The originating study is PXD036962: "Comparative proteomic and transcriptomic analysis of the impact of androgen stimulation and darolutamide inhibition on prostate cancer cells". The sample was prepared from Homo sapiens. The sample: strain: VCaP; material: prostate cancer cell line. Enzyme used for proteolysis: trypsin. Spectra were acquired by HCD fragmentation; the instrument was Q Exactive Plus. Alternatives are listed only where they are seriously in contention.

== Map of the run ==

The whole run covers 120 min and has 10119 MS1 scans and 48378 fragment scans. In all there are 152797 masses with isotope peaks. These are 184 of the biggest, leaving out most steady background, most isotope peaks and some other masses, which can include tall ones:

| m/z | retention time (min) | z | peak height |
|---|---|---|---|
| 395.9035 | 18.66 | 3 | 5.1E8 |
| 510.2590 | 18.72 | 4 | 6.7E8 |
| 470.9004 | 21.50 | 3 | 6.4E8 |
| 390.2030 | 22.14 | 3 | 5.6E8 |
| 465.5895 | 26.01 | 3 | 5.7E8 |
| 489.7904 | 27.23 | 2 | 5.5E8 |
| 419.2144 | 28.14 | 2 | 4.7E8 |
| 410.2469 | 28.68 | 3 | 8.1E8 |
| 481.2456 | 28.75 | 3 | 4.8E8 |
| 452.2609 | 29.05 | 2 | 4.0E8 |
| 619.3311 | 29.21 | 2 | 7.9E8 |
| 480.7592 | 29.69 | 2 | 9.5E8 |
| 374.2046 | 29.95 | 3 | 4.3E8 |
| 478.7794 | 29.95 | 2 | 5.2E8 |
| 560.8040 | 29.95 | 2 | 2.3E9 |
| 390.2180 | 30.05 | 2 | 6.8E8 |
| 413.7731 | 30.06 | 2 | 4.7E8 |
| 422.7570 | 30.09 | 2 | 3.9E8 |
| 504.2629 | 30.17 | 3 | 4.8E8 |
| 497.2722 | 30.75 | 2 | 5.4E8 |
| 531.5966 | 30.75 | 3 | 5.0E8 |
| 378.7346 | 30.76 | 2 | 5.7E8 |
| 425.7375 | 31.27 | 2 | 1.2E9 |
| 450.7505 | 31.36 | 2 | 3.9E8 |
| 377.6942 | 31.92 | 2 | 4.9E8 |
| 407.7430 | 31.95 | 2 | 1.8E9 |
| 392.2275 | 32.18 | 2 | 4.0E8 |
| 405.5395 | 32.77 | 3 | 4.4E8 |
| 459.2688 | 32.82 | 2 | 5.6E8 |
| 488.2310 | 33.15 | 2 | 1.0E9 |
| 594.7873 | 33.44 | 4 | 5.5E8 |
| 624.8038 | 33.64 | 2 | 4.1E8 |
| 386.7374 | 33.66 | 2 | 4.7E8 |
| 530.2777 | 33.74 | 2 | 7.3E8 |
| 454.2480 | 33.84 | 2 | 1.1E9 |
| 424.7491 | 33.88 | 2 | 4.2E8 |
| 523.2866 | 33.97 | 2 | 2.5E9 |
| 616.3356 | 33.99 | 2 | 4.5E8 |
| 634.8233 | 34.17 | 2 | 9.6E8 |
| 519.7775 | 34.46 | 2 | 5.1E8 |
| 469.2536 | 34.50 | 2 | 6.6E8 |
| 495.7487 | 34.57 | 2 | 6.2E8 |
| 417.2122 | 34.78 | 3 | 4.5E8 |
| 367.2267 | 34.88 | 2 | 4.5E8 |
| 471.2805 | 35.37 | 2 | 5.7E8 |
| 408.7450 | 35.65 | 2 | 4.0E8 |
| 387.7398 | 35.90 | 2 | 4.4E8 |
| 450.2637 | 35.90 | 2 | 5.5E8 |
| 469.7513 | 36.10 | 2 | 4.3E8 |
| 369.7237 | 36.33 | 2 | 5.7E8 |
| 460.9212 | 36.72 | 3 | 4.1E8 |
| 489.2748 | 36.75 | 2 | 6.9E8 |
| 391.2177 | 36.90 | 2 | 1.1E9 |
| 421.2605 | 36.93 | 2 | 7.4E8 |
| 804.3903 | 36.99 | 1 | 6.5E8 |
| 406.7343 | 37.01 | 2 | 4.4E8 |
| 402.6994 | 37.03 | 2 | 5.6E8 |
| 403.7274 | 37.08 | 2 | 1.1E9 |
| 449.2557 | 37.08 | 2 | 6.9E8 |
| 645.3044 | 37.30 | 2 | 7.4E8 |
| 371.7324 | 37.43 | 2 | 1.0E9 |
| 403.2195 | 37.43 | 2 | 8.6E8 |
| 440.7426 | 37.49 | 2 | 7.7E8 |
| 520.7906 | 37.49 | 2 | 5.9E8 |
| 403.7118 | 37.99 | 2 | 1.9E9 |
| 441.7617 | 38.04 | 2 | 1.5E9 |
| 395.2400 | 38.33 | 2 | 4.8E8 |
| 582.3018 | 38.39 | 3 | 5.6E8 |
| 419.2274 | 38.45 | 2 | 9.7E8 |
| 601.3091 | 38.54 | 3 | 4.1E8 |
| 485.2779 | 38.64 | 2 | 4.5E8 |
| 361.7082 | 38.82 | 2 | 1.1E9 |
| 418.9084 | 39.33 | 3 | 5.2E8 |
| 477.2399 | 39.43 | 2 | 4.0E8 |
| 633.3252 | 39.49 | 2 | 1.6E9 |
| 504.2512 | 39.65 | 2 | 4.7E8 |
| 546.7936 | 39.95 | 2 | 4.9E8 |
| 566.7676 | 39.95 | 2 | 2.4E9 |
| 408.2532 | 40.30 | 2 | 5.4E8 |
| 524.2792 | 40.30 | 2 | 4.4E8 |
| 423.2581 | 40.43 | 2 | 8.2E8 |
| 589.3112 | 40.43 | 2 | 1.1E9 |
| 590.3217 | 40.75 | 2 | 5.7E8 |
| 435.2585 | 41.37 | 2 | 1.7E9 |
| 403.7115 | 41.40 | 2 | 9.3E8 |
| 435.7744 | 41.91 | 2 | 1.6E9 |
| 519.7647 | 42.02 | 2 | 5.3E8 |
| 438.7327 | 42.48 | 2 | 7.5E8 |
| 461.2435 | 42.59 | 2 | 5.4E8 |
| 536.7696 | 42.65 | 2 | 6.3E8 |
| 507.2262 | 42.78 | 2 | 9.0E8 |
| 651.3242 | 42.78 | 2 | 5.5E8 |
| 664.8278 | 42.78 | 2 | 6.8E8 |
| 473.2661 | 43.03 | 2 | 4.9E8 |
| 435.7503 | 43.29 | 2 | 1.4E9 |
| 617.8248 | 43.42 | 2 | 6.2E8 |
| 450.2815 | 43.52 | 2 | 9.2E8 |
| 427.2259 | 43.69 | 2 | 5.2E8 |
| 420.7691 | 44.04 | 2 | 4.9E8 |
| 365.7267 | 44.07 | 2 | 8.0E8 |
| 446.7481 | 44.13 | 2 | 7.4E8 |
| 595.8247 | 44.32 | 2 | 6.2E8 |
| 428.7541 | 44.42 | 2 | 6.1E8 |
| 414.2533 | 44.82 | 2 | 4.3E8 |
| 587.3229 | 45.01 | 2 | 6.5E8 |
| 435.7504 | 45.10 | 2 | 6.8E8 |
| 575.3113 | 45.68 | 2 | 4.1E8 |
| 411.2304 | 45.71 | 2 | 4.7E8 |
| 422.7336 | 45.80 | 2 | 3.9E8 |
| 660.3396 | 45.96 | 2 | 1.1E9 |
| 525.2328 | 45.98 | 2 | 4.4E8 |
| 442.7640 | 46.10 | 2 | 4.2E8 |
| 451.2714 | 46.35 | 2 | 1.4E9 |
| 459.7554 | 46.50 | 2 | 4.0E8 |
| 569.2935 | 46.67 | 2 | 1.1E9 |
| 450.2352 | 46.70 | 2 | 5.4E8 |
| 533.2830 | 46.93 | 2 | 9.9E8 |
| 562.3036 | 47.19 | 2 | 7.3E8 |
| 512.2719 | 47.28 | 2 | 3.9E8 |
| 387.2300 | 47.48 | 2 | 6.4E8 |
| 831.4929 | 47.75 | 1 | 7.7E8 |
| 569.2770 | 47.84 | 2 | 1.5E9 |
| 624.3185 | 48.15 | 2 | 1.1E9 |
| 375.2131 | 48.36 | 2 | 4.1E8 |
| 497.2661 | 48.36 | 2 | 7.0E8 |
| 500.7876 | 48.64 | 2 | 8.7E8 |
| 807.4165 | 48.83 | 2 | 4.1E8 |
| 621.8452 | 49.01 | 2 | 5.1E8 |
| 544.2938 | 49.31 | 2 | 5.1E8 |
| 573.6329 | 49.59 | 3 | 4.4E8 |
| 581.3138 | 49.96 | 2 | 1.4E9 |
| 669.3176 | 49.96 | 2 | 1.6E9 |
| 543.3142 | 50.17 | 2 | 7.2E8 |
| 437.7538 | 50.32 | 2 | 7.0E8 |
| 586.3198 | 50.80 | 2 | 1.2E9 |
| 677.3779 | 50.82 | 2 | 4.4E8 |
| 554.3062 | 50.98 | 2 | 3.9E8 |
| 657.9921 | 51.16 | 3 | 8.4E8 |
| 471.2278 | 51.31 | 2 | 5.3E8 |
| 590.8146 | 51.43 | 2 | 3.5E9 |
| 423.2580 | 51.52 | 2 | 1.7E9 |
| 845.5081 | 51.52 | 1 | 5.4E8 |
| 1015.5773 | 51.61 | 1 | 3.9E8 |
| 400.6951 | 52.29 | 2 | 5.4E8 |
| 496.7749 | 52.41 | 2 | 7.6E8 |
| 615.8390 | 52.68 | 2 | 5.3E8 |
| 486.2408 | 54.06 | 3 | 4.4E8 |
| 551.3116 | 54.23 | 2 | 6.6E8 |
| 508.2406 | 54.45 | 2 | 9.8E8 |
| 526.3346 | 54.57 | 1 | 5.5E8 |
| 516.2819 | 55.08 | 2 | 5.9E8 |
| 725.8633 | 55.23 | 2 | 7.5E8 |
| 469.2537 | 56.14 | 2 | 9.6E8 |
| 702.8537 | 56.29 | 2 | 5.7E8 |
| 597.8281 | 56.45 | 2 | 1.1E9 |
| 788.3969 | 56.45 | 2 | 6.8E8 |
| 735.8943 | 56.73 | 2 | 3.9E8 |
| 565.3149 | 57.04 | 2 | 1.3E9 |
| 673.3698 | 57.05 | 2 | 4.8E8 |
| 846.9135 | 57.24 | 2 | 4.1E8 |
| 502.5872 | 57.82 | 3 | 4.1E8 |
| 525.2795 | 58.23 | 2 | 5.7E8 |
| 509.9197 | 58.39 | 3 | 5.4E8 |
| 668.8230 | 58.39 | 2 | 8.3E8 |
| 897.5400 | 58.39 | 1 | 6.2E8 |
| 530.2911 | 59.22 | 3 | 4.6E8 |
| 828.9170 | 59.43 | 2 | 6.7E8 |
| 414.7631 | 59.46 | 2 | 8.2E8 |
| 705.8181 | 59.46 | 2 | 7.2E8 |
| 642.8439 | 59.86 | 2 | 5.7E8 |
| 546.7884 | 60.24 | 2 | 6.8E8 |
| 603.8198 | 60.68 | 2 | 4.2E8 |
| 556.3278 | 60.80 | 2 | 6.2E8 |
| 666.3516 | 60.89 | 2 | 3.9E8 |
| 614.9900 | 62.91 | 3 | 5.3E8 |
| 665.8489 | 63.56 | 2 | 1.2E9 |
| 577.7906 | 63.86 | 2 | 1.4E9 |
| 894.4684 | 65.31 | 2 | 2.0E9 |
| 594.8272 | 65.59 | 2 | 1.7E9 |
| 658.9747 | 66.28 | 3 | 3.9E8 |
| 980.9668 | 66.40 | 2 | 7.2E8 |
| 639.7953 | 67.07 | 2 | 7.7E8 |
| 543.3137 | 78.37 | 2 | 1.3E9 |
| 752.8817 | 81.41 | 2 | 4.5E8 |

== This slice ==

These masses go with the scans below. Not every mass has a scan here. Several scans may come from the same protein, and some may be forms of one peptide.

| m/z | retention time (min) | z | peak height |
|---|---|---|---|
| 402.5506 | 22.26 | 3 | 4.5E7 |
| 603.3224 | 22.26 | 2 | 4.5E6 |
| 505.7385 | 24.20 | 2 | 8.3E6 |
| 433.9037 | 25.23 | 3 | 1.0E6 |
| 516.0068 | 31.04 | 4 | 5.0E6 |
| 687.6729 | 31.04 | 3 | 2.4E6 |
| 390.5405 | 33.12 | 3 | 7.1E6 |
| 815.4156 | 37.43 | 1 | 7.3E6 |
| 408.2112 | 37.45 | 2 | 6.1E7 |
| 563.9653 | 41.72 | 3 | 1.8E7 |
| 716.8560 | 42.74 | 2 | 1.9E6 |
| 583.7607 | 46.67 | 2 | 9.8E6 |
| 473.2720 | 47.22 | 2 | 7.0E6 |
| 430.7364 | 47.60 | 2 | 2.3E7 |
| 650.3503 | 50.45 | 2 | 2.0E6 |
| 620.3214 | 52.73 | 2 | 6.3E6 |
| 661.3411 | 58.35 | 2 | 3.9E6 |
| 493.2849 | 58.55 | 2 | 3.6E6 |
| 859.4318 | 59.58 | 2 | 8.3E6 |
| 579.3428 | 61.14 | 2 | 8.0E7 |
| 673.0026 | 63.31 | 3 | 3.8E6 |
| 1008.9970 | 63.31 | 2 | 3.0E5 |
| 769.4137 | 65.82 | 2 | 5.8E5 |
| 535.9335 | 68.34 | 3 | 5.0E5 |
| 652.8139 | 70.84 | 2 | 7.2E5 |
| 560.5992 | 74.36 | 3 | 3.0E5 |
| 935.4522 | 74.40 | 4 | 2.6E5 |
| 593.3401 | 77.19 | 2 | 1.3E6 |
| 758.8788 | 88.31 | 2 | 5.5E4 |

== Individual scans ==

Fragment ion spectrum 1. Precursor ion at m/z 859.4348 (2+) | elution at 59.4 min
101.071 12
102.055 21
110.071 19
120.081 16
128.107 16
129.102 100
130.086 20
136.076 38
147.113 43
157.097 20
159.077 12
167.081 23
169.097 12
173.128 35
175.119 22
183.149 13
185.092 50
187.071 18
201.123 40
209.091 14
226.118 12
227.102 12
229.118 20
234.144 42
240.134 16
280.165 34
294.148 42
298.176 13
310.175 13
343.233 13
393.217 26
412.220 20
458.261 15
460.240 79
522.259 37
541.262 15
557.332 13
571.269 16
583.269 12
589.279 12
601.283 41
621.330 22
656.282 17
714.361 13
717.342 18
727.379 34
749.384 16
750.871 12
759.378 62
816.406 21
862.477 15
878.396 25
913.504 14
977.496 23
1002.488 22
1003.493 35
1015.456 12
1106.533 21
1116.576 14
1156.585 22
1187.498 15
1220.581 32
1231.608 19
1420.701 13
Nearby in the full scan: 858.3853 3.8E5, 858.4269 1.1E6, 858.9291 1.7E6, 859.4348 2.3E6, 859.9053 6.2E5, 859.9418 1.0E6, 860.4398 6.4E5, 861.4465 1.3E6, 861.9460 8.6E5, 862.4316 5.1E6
Assigned peaks: y(1)+ +K at 147.113; y(2)+ +M[Oxidation] at 294.148; y(3)+ +V at 393.217; y(4)+ +E at 522.259; y(5)+ +V at 621.330; y(6)+ +Q at 749.384; y(7)+ +L at 862.477; y(8)+ +D at 977.496; y(9)+ +E at 1106.533; y(10)+ +N at 1220.581; y(12)+ +SL at 1420.701; y(13)++ +P at 759.378; b(2)+ +VT at 201.123; b(3)+ +P at 298.176; y(1)-H2O+ at 129.102; y(1)-NH3+ at 130.086; y(4)-CH4SO+ at 458.261; y(5)-CH4SO+ at 557.332; y(8)-CH4SO+ at 913.504; y(10)-CH4SO+ at 1156.585; y(13)-CH4SO++ at 727.379; y(13)-NH3++ at 750.871; b(3)-H2O+ at 280.165; a(2)+ at 173.128; int. PSLN at 412.220; int. PSLNE at 541.262; immonium Q at 101.071; immonium E at 102.055
Best match: VTPSLNEDLQVEVM[Oxidation]K (99%)
From: Brefeldin A-inhibited guanine nucleotide-exchange protein 3 (ARFGEF3, Q5TH69)

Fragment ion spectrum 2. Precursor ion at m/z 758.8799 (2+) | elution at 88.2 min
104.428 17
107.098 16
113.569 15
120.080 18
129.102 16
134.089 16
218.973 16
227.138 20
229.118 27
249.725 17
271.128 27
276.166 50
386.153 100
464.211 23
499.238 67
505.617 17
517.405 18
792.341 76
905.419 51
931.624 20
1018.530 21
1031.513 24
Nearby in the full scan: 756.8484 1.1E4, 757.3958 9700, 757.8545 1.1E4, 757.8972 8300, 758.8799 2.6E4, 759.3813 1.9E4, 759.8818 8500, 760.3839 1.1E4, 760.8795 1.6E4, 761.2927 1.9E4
Assigned peaks: y(2)+ +TR at 276.166; y(7)+ at 792.341; y(8)+ +L at 905.419; y(9)+ +L at 1018.530; b(2)+ +[Formyl]-EI at 271.128; b(3)+ +D at 386.153; b(4)+ +L at 499.238; int. ID at 229.118
Best match: [Formyl]-EIDLLLGQTDDTR (90%)
From: U5 small nuclear ribonucleoprotein 200 kDa helicase (SNRNP200, O75643)

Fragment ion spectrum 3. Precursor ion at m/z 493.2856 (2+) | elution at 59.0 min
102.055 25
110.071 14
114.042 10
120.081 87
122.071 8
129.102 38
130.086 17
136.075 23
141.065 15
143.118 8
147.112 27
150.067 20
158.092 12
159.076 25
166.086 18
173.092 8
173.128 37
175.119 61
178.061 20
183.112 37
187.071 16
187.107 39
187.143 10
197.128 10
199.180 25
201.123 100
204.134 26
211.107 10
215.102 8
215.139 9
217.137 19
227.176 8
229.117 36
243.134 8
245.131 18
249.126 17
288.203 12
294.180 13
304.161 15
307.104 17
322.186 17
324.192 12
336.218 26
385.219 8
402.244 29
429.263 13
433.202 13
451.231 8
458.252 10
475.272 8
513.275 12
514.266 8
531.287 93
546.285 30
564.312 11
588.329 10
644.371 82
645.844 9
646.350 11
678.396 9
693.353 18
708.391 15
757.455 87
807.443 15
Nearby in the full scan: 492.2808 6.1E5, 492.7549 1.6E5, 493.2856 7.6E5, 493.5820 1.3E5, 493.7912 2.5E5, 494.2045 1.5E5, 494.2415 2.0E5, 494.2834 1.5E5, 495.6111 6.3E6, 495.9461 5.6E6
Assigned peaks: y(1)+ +R at 175.119; y(2)+ +I at 288.203; y(3)+ +N at 402.244; y(4)+ +E at 531.287; y(5)+ +L at 644.371; y(6)+ +I at 757.455; b(2)+ +EV at 229.117; y(1)-NH3+ at 158.092; y(3)-NH3+ at 385.219; y(4)-H2O+ at 513.275; y(4)-NH3+ at 514.266; b(2)-H2O+ at 211.107; b(3)-H2O+ at 324.192; a(1)+ at 102.055; a(2)+ at 201.123
Best match: EVILENIR (95%)
From: Nesprin-2 (SYNE2, Q8WXH0) (or a close relative)

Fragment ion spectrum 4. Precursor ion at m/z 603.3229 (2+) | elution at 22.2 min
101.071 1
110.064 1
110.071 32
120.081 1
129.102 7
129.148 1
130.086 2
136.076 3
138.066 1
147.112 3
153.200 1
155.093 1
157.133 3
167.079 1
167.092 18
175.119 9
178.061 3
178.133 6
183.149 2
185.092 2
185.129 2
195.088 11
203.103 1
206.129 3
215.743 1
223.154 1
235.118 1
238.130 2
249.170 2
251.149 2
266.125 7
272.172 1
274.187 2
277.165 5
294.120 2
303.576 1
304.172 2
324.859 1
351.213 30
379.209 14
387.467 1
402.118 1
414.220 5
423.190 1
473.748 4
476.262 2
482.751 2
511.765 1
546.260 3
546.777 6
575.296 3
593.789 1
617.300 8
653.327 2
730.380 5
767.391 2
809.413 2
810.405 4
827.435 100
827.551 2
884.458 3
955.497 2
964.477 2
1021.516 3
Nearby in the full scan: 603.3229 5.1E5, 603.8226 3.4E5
Assigned peaks: y(1)+ +R at 175.119; y(4)+ +QNE at 546.260; y(5)+ +A at 617.300; y(6)+ +L at 730.380; y(7)+ +P at 827.435; y(7)++ at 414.220; y(8)++ +H at 482.751; y(9)+ +G at 1021.516; y(10)++ +A at 546.777; b(2)+ +IA at 185.129; b(4)+ +GH at 379.209; b(5)+ +P at 476.262; y(7)-NH3+ at 810.405; y(8)-H2O++ at 473.748; a(2)+ at 157.133; a(4)+ at 351.213; int. GH-CO at 167.092; int. GH at 195.088; int. HP at 235.118; int. AGH at 266.125; int. PLAQNE at 653.327; immonium Q at 101.071; immonium H at 110.071
Best match: IAGHPLAQNER (99%)
From: Sorting nexin-12 (SNX12, Q9UMY4)

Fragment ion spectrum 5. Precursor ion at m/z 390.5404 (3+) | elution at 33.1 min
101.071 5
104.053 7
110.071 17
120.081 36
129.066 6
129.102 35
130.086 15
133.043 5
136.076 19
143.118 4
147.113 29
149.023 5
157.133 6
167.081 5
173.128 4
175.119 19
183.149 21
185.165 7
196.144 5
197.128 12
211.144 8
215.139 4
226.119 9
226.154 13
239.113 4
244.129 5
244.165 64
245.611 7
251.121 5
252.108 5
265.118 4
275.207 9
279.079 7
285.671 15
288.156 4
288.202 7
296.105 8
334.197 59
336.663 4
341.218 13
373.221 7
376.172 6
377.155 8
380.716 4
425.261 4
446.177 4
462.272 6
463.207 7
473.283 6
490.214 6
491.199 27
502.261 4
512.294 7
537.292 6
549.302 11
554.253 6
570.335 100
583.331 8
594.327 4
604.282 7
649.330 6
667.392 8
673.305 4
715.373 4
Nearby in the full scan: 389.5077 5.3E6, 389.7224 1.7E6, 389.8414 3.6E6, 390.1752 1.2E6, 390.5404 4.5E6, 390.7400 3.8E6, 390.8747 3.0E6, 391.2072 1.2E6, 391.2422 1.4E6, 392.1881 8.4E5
Assigned peaks: y(1)+ +K at 147.113; y(2)+ +P at 244.165; y(4)+ +AF at 462.272; y(5)+ +S at 549.302; y(1)-H2O+ at 129.102; y(1)-NH3+ at 130.086; y(2)-H2O+ at 226.154; y(3)-H2O+ at 373.221; b(2)-H2O+ at 239.113; b(3)-H2O+ at 376.172; b(3)-NH3+ at 377.155; b(4)-H2O+ at 490.214; b(4)-NH3+ at 491.199; b(4)-H2O++ at 245.611; b(5)-NH3+ at 604.282; a(1)+ at 101.071; immonium H at 110.071; immonium F at 120.081
Best match: QQHNLSAFPK (90%)
From: Brefeldin A-inhibited guanine nucleotide-exchange protein 3 (ARFGEF3, Q5TH69)

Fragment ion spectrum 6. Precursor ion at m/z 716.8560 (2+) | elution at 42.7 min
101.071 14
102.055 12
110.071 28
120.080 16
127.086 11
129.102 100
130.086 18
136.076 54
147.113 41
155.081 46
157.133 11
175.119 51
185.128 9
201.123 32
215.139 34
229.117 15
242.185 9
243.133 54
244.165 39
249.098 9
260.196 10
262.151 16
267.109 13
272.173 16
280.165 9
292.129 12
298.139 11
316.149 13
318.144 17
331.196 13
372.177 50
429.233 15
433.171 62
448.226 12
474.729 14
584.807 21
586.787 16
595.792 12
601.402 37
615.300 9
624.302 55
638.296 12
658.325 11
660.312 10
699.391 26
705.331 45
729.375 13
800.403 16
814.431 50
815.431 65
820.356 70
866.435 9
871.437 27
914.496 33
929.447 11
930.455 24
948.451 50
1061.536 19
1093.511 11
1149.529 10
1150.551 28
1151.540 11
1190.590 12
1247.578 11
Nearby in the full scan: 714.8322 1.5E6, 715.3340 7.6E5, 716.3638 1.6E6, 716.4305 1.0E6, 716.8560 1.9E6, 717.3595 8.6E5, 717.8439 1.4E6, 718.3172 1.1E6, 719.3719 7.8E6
Assigned peaks: y(1)+ +R at 175.119; y(2)+ +S at 262.151; y(3)+ +W at 448.226; y(6)+ +GAE at 705.331; y(7)+ +D at 820.356; y(8)+ +K at 948.451; y(8)++ at 474.729; y(9)+ +L at 1061.536; y(10)++ +E at 595.792; y(11)++ +E at 660.312; b(2)+ +LE at 243.133; b(3)+ +E at 372.177; y(10)-H2O++ at 586.787; a(2)+ at 215.139; immonium E at 102.055
Best match: LEELKDGAEWSR (99%)
From: Brefeldin A-inhibited guanine nucleotide-exchange protein 3 (ARFGEF3, Q5TH69)

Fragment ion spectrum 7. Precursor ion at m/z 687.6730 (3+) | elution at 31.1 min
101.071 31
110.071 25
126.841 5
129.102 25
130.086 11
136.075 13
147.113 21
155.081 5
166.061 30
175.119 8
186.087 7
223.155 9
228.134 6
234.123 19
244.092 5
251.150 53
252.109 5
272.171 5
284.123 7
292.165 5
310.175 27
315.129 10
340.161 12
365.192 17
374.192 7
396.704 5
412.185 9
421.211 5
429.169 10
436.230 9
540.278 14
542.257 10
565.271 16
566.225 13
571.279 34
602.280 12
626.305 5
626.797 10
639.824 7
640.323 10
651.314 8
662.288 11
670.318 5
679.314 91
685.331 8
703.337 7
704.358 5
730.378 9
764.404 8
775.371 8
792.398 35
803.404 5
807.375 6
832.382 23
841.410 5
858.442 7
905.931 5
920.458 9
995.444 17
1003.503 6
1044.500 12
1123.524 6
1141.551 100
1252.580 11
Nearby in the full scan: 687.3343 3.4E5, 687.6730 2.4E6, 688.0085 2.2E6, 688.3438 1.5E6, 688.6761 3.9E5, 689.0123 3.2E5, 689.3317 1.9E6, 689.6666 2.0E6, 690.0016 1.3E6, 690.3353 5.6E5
Assigned peaks: y(1)+ +K at 147.113; y(2)+ +Y at 310.175; y(4)+ +YE at 602.280; y(5)+ +K at 730.378; y(6)+ +Q at 858.442; y(8)+ +GE at 1044.500; y(9)+ +P at 1141.551; y(9)++ at 571.279; y(15)++ at 905.931; b(2)+ +IH at 251.150; b(3)+ +N at 365.192; b(4)+ +A at 436.230; b(5)+ +E at 565.271; b(6)+ +N at 679.314; b(6)++ at 340.161; b(7)+ +I at 792.398; b(7)++ at 396.704; b(8)+ +Q at 920.458; y(1)-H2O+ at 129.102; y(1)-NH3+ at 130.086; y(2)-H2O+ at 292.165; y(3)-H2O+ at 421.211; y(6)-NH3+ at 841.410; y(10)-NH3+ at 1252.580; y(10)-H2O++ at 626.305; y(10)-NH3++ at 626.797; b(6)-NH3+ at 662.288; b(7)-NH3+ at 775.371; a(2)+ at 223.155; a(7)+ at 764.404; int. PG at 155.081; int. NA at 186.087; int. NI at 228.134; int. EN at 244.092; int. HN at 252.109; int. PGE at 284.123; int. NAE at 315.129; int. NAEN at 429.169; int. PGEQK at 540.278; int. PGEQKY at 703.337; immonium Q at 101.071; immonium H at 110.071; immonium Y at 136.075
Best match: IHNAENIQPGEQKYEYK (99%)
From: Eukaryotic translation initiation factor 4 gamma 1 (EIF4G1, Q04637)

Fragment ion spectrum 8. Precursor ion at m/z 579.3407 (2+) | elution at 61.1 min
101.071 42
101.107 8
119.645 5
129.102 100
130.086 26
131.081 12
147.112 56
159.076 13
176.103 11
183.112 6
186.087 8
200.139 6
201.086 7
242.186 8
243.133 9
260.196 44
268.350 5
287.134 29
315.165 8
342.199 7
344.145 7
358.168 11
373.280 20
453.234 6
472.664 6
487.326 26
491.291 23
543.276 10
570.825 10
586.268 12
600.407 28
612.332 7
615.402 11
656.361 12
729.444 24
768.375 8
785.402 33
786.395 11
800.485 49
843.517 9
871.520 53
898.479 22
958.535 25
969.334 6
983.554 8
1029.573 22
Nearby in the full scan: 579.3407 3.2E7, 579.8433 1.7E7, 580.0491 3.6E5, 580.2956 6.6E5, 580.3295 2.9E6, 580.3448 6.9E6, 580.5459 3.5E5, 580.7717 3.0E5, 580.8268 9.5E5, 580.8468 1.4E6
Assigned peaks: y(1)+ +K at 147.112; y(2)+ +L at 260.196; y(3)+ +I at 373.280; y(5)+ +LE at 615.402; y(7)+ +EV at 843.517; y(8)+ +D at 958.535; y(9)+ +A at 1029.573; b(2)+ +KA at 200.139; b(3)+ +D at 315.165; b(5)+ +EV at 543.276; b(6)+ +L at 656.361; b(7)+ +E at 785.402; b(8)+ +I at 898.479; y(1)-H2O+ at 129.102; y(1)-NH3+ at 130.086; y(2)-H2O+ at 242.186; b(2)-NH3+ at 183.112; b(7)-NH3+ at 768.375; a(1)+ at 101.107; precursor-NH3++ at 570.825; int. EVL at 342.199; int. DEV at 344.145
Best match: KADEVLEILK (99%)
From: U5 small nuclear ribonucleoprotein 200 kDa helicase (SNRNP200, O75643)
Probably co-isolated: TGQAAELGGLLK, charge 2, m/z 579.33; its peaks: b(2)+ at 159.076; b(3)+ at 287.134; y(5)+ at 487.326; y(6)+ at 600.407; y(7)+ at 729.444; y(8)+ at 800.485; y(9)+ at 871.520

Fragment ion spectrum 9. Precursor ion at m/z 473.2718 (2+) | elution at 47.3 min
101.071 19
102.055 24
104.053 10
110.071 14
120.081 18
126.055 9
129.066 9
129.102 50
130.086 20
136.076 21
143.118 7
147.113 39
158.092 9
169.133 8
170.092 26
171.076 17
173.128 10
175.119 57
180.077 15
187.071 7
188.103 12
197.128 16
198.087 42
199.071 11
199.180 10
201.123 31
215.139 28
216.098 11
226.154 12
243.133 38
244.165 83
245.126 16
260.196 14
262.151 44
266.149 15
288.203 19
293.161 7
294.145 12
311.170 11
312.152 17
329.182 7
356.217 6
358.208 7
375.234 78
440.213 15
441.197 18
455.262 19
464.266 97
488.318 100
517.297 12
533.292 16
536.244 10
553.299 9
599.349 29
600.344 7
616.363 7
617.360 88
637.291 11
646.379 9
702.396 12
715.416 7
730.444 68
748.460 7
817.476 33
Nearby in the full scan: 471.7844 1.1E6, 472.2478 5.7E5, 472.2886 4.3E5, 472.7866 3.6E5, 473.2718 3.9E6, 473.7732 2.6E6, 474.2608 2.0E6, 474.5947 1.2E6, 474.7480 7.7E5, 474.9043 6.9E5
Assigned peaks: y(1)+ +R at 175.119; y(2)+ +S at 262.151; y(3)+ +I at 375.234; y(4)+ +I at 488.318; y(5)+ +E at 617.360; y(6)+ +L at 730.444; y(7)+ +S at 817.476; b(2)+ +QS at 216.098; b(3)+ +L at 329.182; y(1)-NH3+ at 158.092; y(2)-NH3+ at 245.126; y(3)-NH3+ at 358.208; y(5)-H2O+ at 599.349; b(2)-H2O+ at 198.087; b(2)-NH3+ at 199.071; b(3)-H2O+ at 311.170; b(3)-NH3+ at 312.152; b(4)-H2O+ at 440.213; b(4)-NH3+ at 441.197; b(5)-H2O+ at 553.299; a(1)+ at 101.071; a(2)+ at 188.103; precursor-H2O++ at 464.266; int. SL-CO at 173.128; int. SL at 201.123; int. LE-CO at 215.139; int. LE at 243.133; int. LEI at 356.217; immonium E at 102.055
Best match: QSLEIISR (99%)
From: Induced myeloid leukemia cell differentiation protein Mcl-1 (MCL1, Q07820)

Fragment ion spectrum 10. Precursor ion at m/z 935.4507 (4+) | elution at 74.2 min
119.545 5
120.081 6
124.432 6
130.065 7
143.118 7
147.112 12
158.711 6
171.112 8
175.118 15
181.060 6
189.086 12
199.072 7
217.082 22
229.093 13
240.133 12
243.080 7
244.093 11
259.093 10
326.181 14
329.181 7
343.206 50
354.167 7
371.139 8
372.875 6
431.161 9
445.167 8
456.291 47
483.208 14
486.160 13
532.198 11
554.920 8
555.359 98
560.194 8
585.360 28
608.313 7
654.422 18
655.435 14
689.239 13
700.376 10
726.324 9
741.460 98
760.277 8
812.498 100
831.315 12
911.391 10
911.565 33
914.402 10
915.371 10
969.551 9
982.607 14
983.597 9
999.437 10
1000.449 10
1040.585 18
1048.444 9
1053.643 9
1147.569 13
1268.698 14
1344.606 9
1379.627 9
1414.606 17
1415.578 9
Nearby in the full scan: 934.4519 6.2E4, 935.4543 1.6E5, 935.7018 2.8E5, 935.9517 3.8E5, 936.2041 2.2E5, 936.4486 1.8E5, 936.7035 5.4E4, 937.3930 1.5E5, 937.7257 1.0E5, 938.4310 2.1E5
Assigned peaks: y(1)+ +R at 175.118; y(3)+ +PA at 343.206; y(4)+ +L at 456.291; y(5)+ +V at 555.359; y(6)+ +V at 654.422; y(7)+ +S at 741.460; y(8)+ +A at 812.498; y(9)+ +V at 911.565; y(10)+ +A at 982.607; y(11)+ +A at 1053.643; b(2)+ +SE at 217.082; b(4)+ +NN at 445.167; b(5)+ +S at 532.198; b(26)++ at 1414.606; y(3)-NH3+ at 326.181; b(2)-H2O+ at 199.072; a(2)+ at 189.086; int. AV-CO at 143.118; int. AV at 171.112; int. NN at 229.093; int. EN at 244.093; int. EE at 259.093; int. AVAS at 329.181; int. PEGM[Oxidation] at 431.161; int. PEGM[Oxidation]EE at 689.239
Best match: SENNSSNSDIVHVEKEEVPEGM[Oxidation]EEAAVASVVLPAR (90%)
From: Bcl-2-like protein 13 (BCL2L13, Q9BXK5)

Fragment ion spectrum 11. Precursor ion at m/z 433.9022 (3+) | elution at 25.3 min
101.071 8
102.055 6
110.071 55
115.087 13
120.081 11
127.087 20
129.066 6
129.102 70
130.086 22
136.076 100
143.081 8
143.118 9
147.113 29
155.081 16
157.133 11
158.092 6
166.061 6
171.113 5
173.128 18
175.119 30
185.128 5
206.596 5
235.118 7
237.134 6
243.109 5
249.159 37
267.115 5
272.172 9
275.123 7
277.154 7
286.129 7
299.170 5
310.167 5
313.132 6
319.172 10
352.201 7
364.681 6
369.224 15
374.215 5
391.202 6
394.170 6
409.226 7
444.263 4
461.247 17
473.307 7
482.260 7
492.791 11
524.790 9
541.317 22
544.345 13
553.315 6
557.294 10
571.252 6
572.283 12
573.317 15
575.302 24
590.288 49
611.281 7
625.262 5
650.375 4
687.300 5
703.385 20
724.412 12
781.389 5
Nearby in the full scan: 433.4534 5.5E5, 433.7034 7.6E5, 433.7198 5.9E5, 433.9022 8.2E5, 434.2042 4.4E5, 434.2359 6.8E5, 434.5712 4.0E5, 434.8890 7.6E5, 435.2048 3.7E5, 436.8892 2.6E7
Assigned peaks: y(1)+ +K at 147.113; y(5)+ at 473.307; y(6)+ +A at 544.345; b(2)+ +HH at 275.123; b(3)++ +H at 206.596; y(1)-H2O+ at 129.102; y(1)-NH3+ at 130.086; b(3)-H2O+ at 394.170; b(6)-H2O+ at 625.262; b(6)-H2O++ at 313.132; immonium H at 110.071
Best match: HHHGSSIAGGLVK (90%)
From: Next to BRCA1 gene 1 protein (NBR1, Q14596)

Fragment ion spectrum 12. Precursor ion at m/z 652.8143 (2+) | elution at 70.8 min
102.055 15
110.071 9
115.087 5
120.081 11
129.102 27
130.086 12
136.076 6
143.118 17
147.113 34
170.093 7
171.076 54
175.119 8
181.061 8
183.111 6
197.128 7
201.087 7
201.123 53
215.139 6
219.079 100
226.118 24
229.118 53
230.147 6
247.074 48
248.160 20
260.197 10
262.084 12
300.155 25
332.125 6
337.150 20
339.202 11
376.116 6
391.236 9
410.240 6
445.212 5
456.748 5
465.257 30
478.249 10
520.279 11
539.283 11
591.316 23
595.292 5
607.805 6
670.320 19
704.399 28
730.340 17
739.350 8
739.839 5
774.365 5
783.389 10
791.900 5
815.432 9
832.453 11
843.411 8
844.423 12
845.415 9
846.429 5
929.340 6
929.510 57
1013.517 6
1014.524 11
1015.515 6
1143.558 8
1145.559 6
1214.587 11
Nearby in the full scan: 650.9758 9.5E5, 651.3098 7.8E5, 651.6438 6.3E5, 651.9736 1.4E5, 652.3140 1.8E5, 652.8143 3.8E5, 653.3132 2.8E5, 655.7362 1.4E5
Assigned peaks: y(1)+ +K at 147.113; y(2)+ +I at 260.197; y(3)+ +M at 391.236; y(4)+ +E at 520.279; y(5)+ +A at 591.316; y(6)+ +L at 704.399; y(7)+ +Q at 832.453; y(8)+ +P at 929.510; y(8)++ at 465.257; b(2)+ +DM at 247.074; b(3)+ +E at 376.116; y(1)-H2O+ at 129.102; y(1)-NH3+ at 130.086; y(7)-NH3+ at 815.432; y(8)-NH3++ at 456.748; a(2)+ at 219.079; int. AEM at 332.125; int. PQL at 339.202; int. PQLA at 410.240; int. LAEM at 445.212; int. PQLAE at 539.283; int. PQLAEM at 670.320; immonium E at 102.055
Best match: DMEPQLAEMIK (99%)
From: Nesprin-2 (SYNE2, Q8WXH0)

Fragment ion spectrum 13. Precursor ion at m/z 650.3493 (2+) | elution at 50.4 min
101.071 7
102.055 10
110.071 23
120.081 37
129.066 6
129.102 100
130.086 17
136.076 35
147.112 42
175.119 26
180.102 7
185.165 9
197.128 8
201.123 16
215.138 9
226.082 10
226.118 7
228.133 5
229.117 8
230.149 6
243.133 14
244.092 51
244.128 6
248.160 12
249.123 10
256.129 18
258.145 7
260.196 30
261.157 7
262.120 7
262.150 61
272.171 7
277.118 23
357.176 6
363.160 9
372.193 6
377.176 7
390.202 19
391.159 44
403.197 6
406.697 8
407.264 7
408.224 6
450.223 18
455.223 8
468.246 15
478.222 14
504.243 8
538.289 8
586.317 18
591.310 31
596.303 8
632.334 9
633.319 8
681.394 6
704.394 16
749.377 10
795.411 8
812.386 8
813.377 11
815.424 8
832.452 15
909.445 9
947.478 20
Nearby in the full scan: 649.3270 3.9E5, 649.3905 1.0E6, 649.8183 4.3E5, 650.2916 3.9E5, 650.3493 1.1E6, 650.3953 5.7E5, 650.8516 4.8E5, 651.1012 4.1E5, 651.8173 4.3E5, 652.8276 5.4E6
Assigned peaks: y(1)+ +R at 175.119; y(2)+ +S at 262.150; y(3)+ +D at 377.176; y(4)+ +T at 478.222; y(5)+ +L at 591.310; y(6)+ +I at 704.394; y(7)+ +Q at 832.452; y(8)+ +D at 947.478; y(9)++ +K at 538.289; b(4)+ at 468.246; b(5)+ +Q at 596.303; y(7)-NH3+ at 815.424; y(10)-NH3++ at 586.317; a(2)+ at 197.128; int. DQI at 357.176; immonium Q at 101.071
Best match: [Gln->pyro-Glu]-QIKDQILTDSR (99%)
From: WASH complex subunit 5 (WASHC5, Q12768)

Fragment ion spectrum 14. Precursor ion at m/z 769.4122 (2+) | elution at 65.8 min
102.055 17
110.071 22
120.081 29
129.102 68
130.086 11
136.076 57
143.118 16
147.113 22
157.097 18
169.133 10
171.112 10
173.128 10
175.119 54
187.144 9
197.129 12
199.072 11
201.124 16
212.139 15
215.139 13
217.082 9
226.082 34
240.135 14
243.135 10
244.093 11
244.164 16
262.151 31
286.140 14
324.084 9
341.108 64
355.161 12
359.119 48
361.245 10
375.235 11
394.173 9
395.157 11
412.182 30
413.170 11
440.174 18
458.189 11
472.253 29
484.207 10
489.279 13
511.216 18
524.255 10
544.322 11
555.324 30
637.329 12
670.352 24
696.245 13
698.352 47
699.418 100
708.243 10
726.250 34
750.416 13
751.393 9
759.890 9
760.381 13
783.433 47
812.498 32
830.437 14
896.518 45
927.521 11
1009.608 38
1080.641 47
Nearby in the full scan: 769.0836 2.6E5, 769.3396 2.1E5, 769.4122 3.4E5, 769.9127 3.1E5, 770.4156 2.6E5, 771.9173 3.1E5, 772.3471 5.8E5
Assigned peaks: y(1)+ +K at 147.113; y(3)+ +TL at 361.245; y(5)+ +GH at 555.324; y(6)+ +D at 670.352; y(7)+ +I at 783.433; y(8)+ +I at 896.518; y(9)+ +L at 1009.608; y(10)+ +A at 1080.641; b(2)+ +EN at 244.093; b(3)+ +D at 359.119; b(4)+ +V at 458.189; y(1)-H2O+ at 129.102; y(1)-NH3+ at 130.086; b(2)-H2O+ at 226.082; b(3)-H2O+ at 341.108; b(4)-H2O+ at 440.174; b(5)-H2O+ at 511.216; a(1)+ at 102.055; int. DVA at 286.140; immonium H at 110.071
Best match: ENDVALIIDGHTLK (99%)
From: Phospholipid-transporting ATPase IB (ATP8A2, Q9NTI2)

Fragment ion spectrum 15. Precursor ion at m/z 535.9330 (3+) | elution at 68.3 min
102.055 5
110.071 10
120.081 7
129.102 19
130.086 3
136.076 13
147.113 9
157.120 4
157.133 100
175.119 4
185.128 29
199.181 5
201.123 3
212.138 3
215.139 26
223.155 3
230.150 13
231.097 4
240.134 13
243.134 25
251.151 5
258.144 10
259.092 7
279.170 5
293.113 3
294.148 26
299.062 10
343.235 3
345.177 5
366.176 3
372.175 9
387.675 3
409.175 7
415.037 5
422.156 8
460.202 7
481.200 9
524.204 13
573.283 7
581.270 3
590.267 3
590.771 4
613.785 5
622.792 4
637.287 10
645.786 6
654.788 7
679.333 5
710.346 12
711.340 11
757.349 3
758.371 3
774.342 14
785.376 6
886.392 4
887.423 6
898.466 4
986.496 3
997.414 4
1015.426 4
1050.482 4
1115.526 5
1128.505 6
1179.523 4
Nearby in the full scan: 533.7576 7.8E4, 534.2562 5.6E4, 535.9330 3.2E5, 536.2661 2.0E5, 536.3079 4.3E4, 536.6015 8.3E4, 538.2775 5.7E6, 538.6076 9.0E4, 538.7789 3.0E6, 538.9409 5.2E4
Assigned peaks: y(1)+ +K at 147.113; y(2)+ +M[Oxidation] at 294.148; y(3)+ +D at 409.175; y(4)+ +N[Deamidated] at 524.204; y(5)+ +L at 637.287; y(6)+ +H at 774.342; y(6)++ at 387.675; y(7)+ +L at 887.423; y(8)+ +Y at 1050.482; y(9)+ +E at 1179.523; y(9)++ at 590.267; y(10)++ +E at 654.788; y(11)++ +I at 711.340; b(2)+ +AI at 185.128; y(1)-H2O+ at 129.102; y(1)-NH3+ at 130.086; y(2)-CH4SO+ at 230.150; y(3)-CH4SO+ at 345.177; y(4)-CH4SO+ at 460.202; y(5)-CH4SO+ at 573.283; y(6)-CH4SO+ at 710.346; y(8)-CH4SO+ at 986.496; y(9)-CH4SO+ at 1115.526; y(9)-H2O++ at 581.270; y(10)-CH4SO++ at 622.792; y(10)-H2O++ at 645.786; y(11)-CH4SO++ at 679.333; a(2)+ at 157.133; int. IE-CO at 215.139; int. LH-CO at 223.155; int. EE-CO at 231.097; int. IE at 243.134; int. LH at 251.151; int. EE at 259.092; int. EY at 293.113; int. HLN[Deamidated] at 366.176; int. IEE at 372.175; int. EEY at 422.156; int. HLN[Deamidated]D at 481.200; immonium E at 102.055; immonium H at 110.071; immonium Y at 136.076; y(9)++ iso1 at 590.771
Best match: AIIEEYLHLN[Deamidated]DM[Oxidation]K (99%)
From: Eukaryotic translation initiation factor 4 gamma 1 (EIF4G1, Q04637)

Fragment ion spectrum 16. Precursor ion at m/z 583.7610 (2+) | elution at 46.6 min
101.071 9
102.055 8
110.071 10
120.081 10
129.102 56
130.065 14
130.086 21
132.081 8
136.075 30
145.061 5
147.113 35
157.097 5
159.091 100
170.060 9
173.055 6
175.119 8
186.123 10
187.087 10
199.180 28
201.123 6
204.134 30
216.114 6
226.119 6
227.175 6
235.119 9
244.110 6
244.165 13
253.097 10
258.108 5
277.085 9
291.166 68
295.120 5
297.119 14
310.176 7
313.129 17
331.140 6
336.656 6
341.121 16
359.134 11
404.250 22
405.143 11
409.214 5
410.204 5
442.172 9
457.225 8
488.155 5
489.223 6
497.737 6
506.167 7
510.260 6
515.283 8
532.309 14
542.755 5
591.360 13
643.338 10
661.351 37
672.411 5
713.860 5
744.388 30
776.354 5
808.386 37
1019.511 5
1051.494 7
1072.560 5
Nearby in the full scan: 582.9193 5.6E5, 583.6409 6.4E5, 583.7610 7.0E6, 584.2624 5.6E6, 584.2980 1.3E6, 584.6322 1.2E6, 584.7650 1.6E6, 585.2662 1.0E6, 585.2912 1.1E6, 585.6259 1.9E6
Assigned peaks: y(1)+ +K at 147.113; y(2)+ +G at 204.134; y(3)+ +S at 291.166; y(4)+ +I at 404.250; y(5)+ +Q at 532.309; y(6)+ +E at 661.351; y(7)+ +M[Oxidation] at 808.386; y(8)++ +W at 497.737; y(9)+ +G at 1051.494; b(2)+ +N[Deamidated]G at 173.055; b(3)+ +W at 359.134; b(4)+ +M[Oxidation] at 506.167; y(1)-H2O+ at 129.102; y(1)-NH3+ at 130.086; y(2)-H2O+ at 186.123; y(5)-NH3+ at 515.283; y(6)-H2O+ at 643.338; y(7)-CH4SO+ at 744.388; y(8)-NH3++ at 489.223; b(3)-H2O+ at 341.121; b(4)-CH4SO+ at 442.172; b(4)-H2O+ at 488.155; a(2)+ at 145.061; a(3)+ at 331.140; int. IS at 201.123; int. EQ at 258.108; int. M[Oxidation]E at 277.085; int. M[Oxidation]EQ at 405.143; immonium Q at 101.071; immonium E at 102.055; immonium W at 159.091
Best match: N[Deamidated]GWM[Oxidation]EQISGK (99%)
From: Heterochromatin protein 1-binding protein 3 (HP1BP3, Q5SSJ5)

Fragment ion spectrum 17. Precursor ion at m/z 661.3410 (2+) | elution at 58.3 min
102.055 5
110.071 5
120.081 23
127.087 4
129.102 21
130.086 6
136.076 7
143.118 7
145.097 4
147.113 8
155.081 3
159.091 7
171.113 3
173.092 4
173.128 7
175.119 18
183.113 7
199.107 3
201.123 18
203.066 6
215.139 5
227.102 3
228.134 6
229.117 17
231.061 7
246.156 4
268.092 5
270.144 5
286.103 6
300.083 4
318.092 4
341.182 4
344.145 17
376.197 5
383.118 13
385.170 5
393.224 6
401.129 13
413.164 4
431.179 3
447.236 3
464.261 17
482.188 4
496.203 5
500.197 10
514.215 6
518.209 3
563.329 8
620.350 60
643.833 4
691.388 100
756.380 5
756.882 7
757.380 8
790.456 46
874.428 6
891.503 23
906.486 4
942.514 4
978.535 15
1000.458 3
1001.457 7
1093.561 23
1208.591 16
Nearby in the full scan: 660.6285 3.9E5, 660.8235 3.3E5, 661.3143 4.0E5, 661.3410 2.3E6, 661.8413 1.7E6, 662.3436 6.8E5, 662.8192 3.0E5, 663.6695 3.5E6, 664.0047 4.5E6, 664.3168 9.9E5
Assigned peaks: y(1)+ +R at 175.119; y(2)+ +A at 246.156; y(3)+ +F at 393.224; y(4)+ +A at 464.261; y(5)+ +V at 563.329; y(6)+ +G at 620.350; y(7)+ +A at 691.388; y(8)+ +V at 790.456; y(9)+ +T at 891.503; y(10)+ +S at 978.535; y(11)+ +D at 1093.561; y(12)+ +D at 1208.591; b(2)+ +ID at 229.117; b(3)+ +D at 344.145; b(4)+ +S at 431.179; y(3)-NH3+ at 376.197; y(4)-NH3+ at 447.236; b(4)-H2O+ at 413.164; b(5)-H2O+ at 514.215; a(2)+ at 201.123; int. VA-CO at 143.118; int. VA at 171.113; int. DS at 203.066; int. VAG at 228.134; int. DD at 231.061; int. DDS-H2O at 300.083; int. DDS at 318.092; immonium F at 120.081
Best match: IDDSTVAGVAFAR (99%)
From: Brefeldin A-inhibited guanine nucleotide-exchange protein 3 (ARFGEF3, Q5TH69)

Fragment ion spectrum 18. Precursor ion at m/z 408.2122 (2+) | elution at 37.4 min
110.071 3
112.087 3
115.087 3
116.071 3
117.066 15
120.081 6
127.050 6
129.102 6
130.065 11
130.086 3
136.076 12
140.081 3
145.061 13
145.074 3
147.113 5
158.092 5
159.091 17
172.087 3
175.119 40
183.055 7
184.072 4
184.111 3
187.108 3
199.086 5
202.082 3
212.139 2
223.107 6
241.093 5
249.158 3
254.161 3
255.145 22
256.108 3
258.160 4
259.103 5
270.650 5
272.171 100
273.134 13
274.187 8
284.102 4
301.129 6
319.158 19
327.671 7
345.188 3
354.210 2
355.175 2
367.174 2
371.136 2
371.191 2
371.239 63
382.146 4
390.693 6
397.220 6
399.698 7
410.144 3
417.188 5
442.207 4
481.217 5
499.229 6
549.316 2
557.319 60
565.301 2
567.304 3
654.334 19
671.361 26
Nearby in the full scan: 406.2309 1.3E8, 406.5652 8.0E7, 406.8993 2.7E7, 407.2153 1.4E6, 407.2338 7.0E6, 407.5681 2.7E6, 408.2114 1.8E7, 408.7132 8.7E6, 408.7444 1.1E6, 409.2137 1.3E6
Assigned peaks: y(1)+ +R at 175.119; y(2)+ +P at 272.171; y(3)+ +V at 371.239; y(4)+ +W at 557.319; y(5)+ +N at 671.361; b(2)+ +GS at 145.061; b(3)+ +N at 259.103; y(1)-NH3+ at 158.092; y(2)-H2O+ at 254.161; y(2)-NH3+ at 255.145; y(3)-NH3+ at 354.210; y(4)-NH3++ at 270.650; y(5)-NH3+ at 654.334; y(5)-NH3++ at 327.671; y(6)-NH3++ at 371.191; b(2)-H2O+ at 127.050; b(3)-H2O+ at 241.093; a(2)+ at 117.066; precursor-NH3++ at 399.698; int. SN-H2O at 184.072; int. SN at 202.082; int. NW-CO at 273.134; int. NW at 301.129; immonium R-NH3 at 112.087; immonium W at 159.091
Best match: GSNWVPR (99%)
From: Eukaryotic translation initiation factor 4 gamma 1 (EIF4G1, Q04637)

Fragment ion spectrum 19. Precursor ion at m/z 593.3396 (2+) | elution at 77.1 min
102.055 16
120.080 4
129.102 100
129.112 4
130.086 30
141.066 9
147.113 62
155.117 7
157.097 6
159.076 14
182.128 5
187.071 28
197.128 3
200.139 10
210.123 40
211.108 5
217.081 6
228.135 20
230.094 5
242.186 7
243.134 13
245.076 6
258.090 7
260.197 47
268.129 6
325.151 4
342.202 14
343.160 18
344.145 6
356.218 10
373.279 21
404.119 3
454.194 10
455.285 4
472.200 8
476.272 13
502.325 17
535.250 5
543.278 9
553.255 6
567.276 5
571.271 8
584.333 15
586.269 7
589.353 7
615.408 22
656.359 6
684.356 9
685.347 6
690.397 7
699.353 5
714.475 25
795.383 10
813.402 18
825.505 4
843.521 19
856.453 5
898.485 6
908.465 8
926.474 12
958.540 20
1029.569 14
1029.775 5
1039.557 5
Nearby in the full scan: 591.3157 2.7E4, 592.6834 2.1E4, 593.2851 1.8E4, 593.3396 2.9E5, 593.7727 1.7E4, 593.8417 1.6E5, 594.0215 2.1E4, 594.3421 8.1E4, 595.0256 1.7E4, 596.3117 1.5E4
Against scan 8, the neutral mass is about 28.00 Da heavier. Recurring here: that scan's y(1)+, y(2)+, y(3)+, y(5)+, y(7)+, y(8)+ and y(9)+. Moved by the same mass: scan 8's b(2)+ to 228.135, b(3)+ to 343.160, b(5)+ to 571.271, b(6)+ to 684.356, b(7)+ to 813.402.
Assigned peaks: y(1)+ +K at 147.113; y(2)+ +L at 260.197; y(3)+ +I at 373.279; y(4)+ +E at 502.325; y(5)+ +L at 615.408; y(6)+ +V at 714.475; y(7)+ +E at 843.521; y(8)+ +D at 958.540; y(9)+ +A at 1029.569; b(1)+ +[Formyl]-K at 157.097; b(2)+ +A at 228.135; b(3)+ +D at 343.160; b(4)+ +E at 472.200; b(5)+ +V at 571.271; b(6)+ +L at 684.356; b(7)+ +E at 813.402; b(8)+ +I at 926.474; b(9)+ +L at 1039.557; y(1)-NH3+ at 130.086; y(2)-H2O+ at 242.186; y(7)-H2O+ at 825.505; b(2)-H2O+ at 210.123; b(2)-NH3+ at 211.108; b(3)-H2O+ at 325.151; b(4)-H2O+ at 454.194; b(5)-H2O+ at 553.255; b(7)-H2O+ at 795.383; b(8)-H2O+ at 908.465; a(1)+ at 129.102; a(2)+ at 200.139; a(5)+ at 543.278; a(6)+ at 656.359; a(8)+ at 898.485; precursor-H2O++ at 584.333; int. AD-CO at 159.076; int. AD at 187.071; int. DE-CO at 217.081; int. LE at 243.134; int. DE at 245.076; int. EVL at 342.202; int. DEV at 344.145; int. LEI at 356.218; int. VLEI at 455.285; immonium E at 102.055
Best match: [Formyl]-KADEVLEILK (90%)
From: U5 small nuclear ribonucleoprotein 200 kDa helicase (SNRNP200, O75643)

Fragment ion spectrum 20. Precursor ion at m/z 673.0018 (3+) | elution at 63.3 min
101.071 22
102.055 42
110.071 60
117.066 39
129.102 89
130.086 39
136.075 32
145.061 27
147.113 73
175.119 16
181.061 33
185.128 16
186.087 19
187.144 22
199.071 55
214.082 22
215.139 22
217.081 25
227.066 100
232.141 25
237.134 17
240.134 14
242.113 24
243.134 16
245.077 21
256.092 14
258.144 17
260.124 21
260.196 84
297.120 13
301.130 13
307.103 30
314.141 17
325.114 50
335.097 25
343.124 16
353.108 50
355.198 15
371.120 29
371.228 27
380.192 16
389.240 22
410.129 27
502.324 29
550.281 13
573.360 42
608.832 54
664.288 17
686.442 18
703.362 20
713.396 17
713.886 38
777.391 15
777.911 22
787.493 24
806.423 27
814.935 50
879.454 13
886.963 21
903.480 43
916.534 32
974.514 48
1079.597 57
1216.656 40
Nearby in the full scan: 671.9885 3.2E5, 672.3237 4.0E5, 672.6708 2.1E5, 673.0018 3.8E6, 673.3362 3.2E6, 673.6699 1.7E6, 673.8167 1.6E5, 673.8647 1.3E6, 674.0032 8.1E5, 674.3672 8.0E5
Assigned peaks: y(1)+ +K at 147.113; y(2)+ +L at 260.196; y(3)+ +E at 389.240; y(4)+ +L at 502.324; y(5)+ +A at 573.360; y(6)+ +L at 686.442; y(7)+ +T at 787.493; y(8)+ +E at 916.534; y(9)+ +Y at 1079.597; y(10)+ +H at 1216.656; y(10)++ at 608.832; y(14)++ at 814.935; y(16)++ +GS at 886.963; b(2)+ +ED at 245.077; y(1)-H2O+ at 129.102; y(1)-NH3+ at 130.086; y(3)-H2O+ at 371.228; y(12)-H2O++ at 713.396; y(12)-NH3++ at 713.886; y(13)-NH3++ at 777.911; y(14)-NH3++ at 806.423; b(2)-H2O+ at 227.066; b(4)-H2O+ at 371.120; a(1)+ at 102.055; a(2)+ at 217.081; int. GS-CO at 117.066; int. GS at 145.061; int. LA at 185.128; int. GQ at 186.087; int. TL-CO at 187.144; int. TL at 215.139; int. VH at 237.134; int. LE at 243.134; int. HY at 301.130; immonium Q at 101.071; immonium H at 110.071; immonium Y at 136.075
Best match: EDGSGQQVHYETLALELK (99%)
From: Nesprin-2 (SYNE2, Q8WXH0)
Probably co-isolated: SATLASIDAELQK, charge 2, m/z 673.86; its peaks: b(3)+ at 260.124; y(6)+ at 703.362; y(8)+ at 903.480; y(9)+ at 974.514

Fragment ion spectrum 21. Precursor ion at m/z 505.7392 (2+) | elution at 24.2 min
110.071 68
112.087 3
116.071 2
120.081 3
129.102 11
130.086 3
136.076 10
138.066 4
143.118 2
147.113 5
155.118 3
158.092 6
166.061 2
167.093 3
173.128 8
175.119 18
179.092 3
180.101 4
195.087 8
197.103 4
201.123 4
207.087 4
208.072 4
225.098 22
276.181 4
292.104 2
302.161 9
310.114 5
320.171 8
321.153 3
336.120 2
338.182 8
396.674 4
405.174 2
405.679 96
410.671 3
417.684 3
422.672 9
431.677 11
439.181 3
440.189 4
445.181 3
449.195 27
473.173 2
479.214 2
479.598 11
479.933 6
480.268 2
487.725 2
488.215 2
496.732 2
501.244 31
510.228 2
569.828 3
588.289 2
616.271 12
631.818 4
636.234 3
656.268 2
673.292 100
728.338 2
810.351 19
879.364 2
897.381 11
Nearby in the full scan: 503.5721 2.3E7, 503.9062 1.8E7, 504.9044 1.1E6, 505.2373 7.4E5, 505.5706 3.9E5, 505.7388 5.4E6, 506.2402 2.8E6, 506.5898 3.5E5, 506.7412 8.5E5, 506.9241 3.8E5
Assigned peaks: y(1)+ +R at 175.119; y(3)+ +YY at 501.244; y(4)+ +D at 616.271; y(6)+ +HG at 810.351; y(6)++ at 405.679; y(7)+ +S at 897.381; y(7)++ at 449.195; b(2)+ +LS at 201.123; b(3)+ +H at 338.182; b(5)+ +GD at 510.228; b(6)+ +Y at 673.292; y(1)-NH3+ at 158.092; y(2)-NH3+ at 321.153; y(5)-NH3+ at 656.268; y(6)-H2O++ at 396.674; y(7)-H2O+ at 879.364; y(7)-H2O++ at 440.189; b(3)-H2O+ at 320.171; a(2)+ at 173.128; precursor-H2O++ at 496.732; int. HG-CO at 167.093; int. HG at 195.087; int. SH-CO at 197.103; int. SH-H2O at 207.087; int. SH at 225.098; int. HGD at 310.114; int. GDY at 336.120; int. HGDY at 473.173; immonium H at 110.071; immonium R-NH3 at 112.087; immonium Y at 136.076
Best match: LSHGDYYR (99%)
From: Brefeldin A-inhibited guanine nucleotide-exchange protein 3 (ARFGEF3, Q5TH69)

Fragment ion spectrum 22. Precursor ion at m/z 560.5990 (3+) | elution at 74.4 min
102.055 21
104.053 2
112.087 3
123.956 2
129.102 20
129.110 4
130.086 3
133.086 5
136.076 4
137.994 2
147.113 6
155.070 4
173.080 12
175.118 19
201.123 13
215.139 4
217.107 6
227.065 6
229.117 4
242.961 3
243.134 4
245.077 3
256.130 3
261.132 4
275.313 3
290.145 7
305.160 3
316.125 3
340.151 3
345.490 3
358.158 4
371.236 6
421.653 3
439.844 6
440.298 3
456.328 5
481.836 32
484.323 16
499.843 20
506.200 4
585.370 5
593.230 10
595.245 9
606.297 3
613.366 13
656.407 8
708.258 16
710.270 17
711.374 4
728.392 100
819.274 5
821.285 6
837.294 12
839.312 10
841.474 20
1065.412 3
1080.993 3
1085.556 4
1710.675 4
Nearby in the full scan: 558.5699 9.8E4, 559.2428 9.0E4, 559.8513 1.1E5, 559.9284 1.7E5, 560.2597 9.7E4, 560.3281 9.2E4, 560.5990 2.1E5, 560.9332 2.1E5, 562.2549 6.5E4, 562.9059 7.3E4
Assigned peaks: y(1)+ +R at 175.118; y(2)+ +D at 290.145; y(4)+ +SW[Dioxidation] at 595.245; y(5)+ +D at 710.270; y(6)+ +E at 839.312; b(3)+ +RLT at 371.236; b(4)+ +L at 484.323; b(5)+ +E at 613.366; b(6)+ +D at 728.392; b(7)+ +L at 841.474; b(9)+ +ED at 1085.556; b(6)-NH3+ at 711.374; a(4)+ at 456.328; a(5)+ at 585.370; int. DL-CO at 201.123; int. LT at 215.139; int. ED-H2O at 227.065; int. DL at 229.117; int. LE at 243.134; int. ED at 245.077; int. LED-H2O at 340.151; int. LED at 358.158; immonium E at 102.055; immonium R-NH3 at 112.087
Best match: RLTLEDLEDSW[Dioxidation]DR (90%)
From: Pre-mRNA-processing-splicing factor 8 (PRPF8, Q6P2Q9)

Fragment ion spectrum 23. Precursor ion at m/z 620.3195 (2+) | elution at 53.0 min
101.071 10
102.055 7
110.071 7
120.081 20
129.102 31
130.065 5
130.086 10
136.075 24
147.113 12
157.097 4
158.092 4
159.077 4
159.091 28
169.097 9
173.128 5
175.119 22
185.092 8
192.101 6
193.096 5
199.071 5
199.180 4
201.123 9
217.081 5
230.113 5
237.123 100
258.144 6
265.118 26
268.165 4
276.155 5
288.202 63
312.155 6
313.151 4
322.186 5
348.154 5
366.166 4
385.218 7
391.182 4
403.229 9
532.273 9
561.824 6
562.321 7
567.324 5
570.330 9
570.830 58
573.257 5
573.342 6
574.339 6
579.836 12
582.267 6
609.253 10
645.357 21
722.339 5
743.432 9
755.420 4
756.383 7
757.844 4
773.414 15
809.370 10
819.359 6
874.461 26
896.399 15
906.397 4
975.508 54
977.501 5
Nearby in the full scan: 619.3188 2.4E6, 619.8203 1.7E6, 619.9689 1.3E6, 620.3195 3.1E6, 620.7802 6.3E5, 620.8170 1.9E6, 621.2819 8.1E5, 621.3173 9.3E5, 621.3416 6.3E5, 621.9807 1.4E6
Assigned peaks: y(1)+ +R at 175.119; y(2)+ +L at 288.202; y(3)+ +D at 403.229; y(4)+ +E at 532.273; y(5)+ +L at 645.357; y(6)+ +Q at 773.414; y(7)+ +T at 874.461; y(8)+ +T at 975.508; b(2)+ +TY at 265.118; b(3)+ +T at 366.166; y(1)-NH3+ at 158.092; y(3)-H2O+ at 385.218; y(6)-NH3+ at 756.383; b(3)-H2O+ at 348.154; a(2)+ at 237.123; int. TQ at 230.113; immonium Q at 101.071; immonium E at 102.055; immonium Y at 136.075
Best match: TYTTQLEDLR (90%)
From: Nesprin-2 (SYNE2, Q8WXH0)
Probably co-isolated: ASWSSLSMDEK, charge 2, m/z 620.78; its peaks: y(1)+ at 147.113; b(2)+ at 159.077; y(2)+ at 276.155; y(3)+ at 391.182; y(5)+ at 609.253; y(6)+ at 722.339; y(7)+ at 809.370; y(8)+ at 896.399

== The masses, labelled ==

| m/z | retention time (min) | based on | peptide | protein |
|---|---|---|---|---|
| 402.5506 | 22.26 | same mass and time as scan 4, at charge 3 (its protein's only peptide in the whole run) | IAGHPLAQNER | SNX12 (rests on one peptide) |
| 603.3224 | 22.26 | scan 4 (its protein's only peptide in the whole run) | IAGHPLAQNER | SNX12 (rests on one peptide) |
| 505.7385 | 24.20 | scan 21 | LSHGDYYR | ARFGEF3 |
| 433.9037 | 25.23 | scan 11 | HHHGSSIAGGLVK | NBR1 |
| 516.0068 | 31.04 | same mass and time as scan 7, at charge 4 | IHNAENIQPGEQKYEYK | EIF4G1 |
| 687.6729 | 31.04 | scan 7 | IHNAENIQPGEQKYEYK | EIF4G1 |
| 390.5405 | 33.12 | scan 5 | QQHNLSAFPK | ARFGEF3 |
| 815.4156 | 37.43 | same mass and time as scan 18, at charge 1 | GSNWVPR | EIF4G1 |
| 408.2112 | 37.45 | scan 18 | GSNWVPR | EIF4G1 |
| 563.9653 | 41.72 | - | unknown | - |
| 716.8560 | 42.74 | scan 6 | LEELKDGAEWSR | ARFGEF3 |
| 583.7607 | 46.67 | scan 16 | N[Deamidated]GWM[Oxidation]EQISGK | HP1BP3 |
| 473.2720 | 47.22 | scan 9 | QSLEIISR | MCL1 |
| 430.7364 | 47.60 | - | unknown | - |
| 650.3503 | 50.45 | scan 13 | [Gln->pyro-Glu]-QIKDQILTDSR | WASHC5 |
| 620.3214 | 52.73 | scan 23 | TYTTQLEDLR | SYNE2 |
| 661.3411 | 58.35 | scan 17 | IDDSTVAGVAFAR | ARFGEF3 |
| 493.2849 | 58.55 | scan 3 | EVILENIR | SYNE2 (or a close relative) |
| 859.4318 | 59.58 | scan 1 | VTPSLNEDLQVEVM[Oxidation]K | ARFGEF3 |
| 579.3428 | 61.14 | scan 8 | KADEVLEILK | SNRNP200 |
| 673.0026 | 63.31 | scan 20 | EDGSGQQVHYETLALELK | SYNE2 |
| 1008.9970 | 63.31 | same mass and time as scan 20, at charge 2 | EDGSGQQVHYETLALELK | SYNE2 |
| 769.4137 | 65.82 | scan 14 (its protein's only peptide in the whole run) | ENDVALIIDGHTLK | ATP8A2 (rests on one peptide) |
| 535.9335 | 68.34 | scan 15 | AIIEEYLHLN[Deamidated]DM[Oxidation]K | EIF4G1 |
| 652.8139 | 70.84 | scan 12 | DMEPQLAEMIK | SYNE2 |
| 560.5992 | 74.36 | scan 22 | RLTLEDLEDSW[Dioxidation]DR | PRPF8 |
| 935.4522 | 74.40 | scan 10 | SENNSSNSDIVHVEKEEVPEGM[Oxidation]EEAAVASVVLPAR | BCL2L13 |
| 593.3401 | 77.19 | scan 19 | [Formyl]-KADEVLEILK | SNRNP200 |
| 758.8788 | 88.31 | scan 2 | [Formyl]-EIDLLLGQTDDTR | SNRNP200 |

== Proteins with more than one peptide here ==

- Scans 1, 5, 6, 17 and 21: 5 peptides of Brefeldin A-inhibited guanine nucleotide-exchange protein 3 (ARFGEF3, Q5TH69). These scans cover residues 103-117, 458-469, 748-755, 850-862 and 2034-2043 of its 2177 residues.
- Scans 2, 8 and 19: 2 peptides of U5 small nuclear ribonucleoprotein 200 kDa helicase (SNRNP200, O75643). These scans cover residues 156-168 and 285-294 of its 2136 residues.
- Scans 3, 12, 20 and 23: 4 peptides of Nesprin-2 (SYNE2, Q8WXH0). These scans cover residues 3931-3938, 4500-4509, 4559-4576 and 5793-5803 of its 6885 residues. 1 of the peptides could also come from a close relative.
- Scans 7, 15 and 18: 3 peptides of Eukaryotic translation initiation factor 4 gamma 1 (EIF4G1, Q04637). These scans cover residues 581-597, 987-993 and 1248-1260 of its 1599 residues.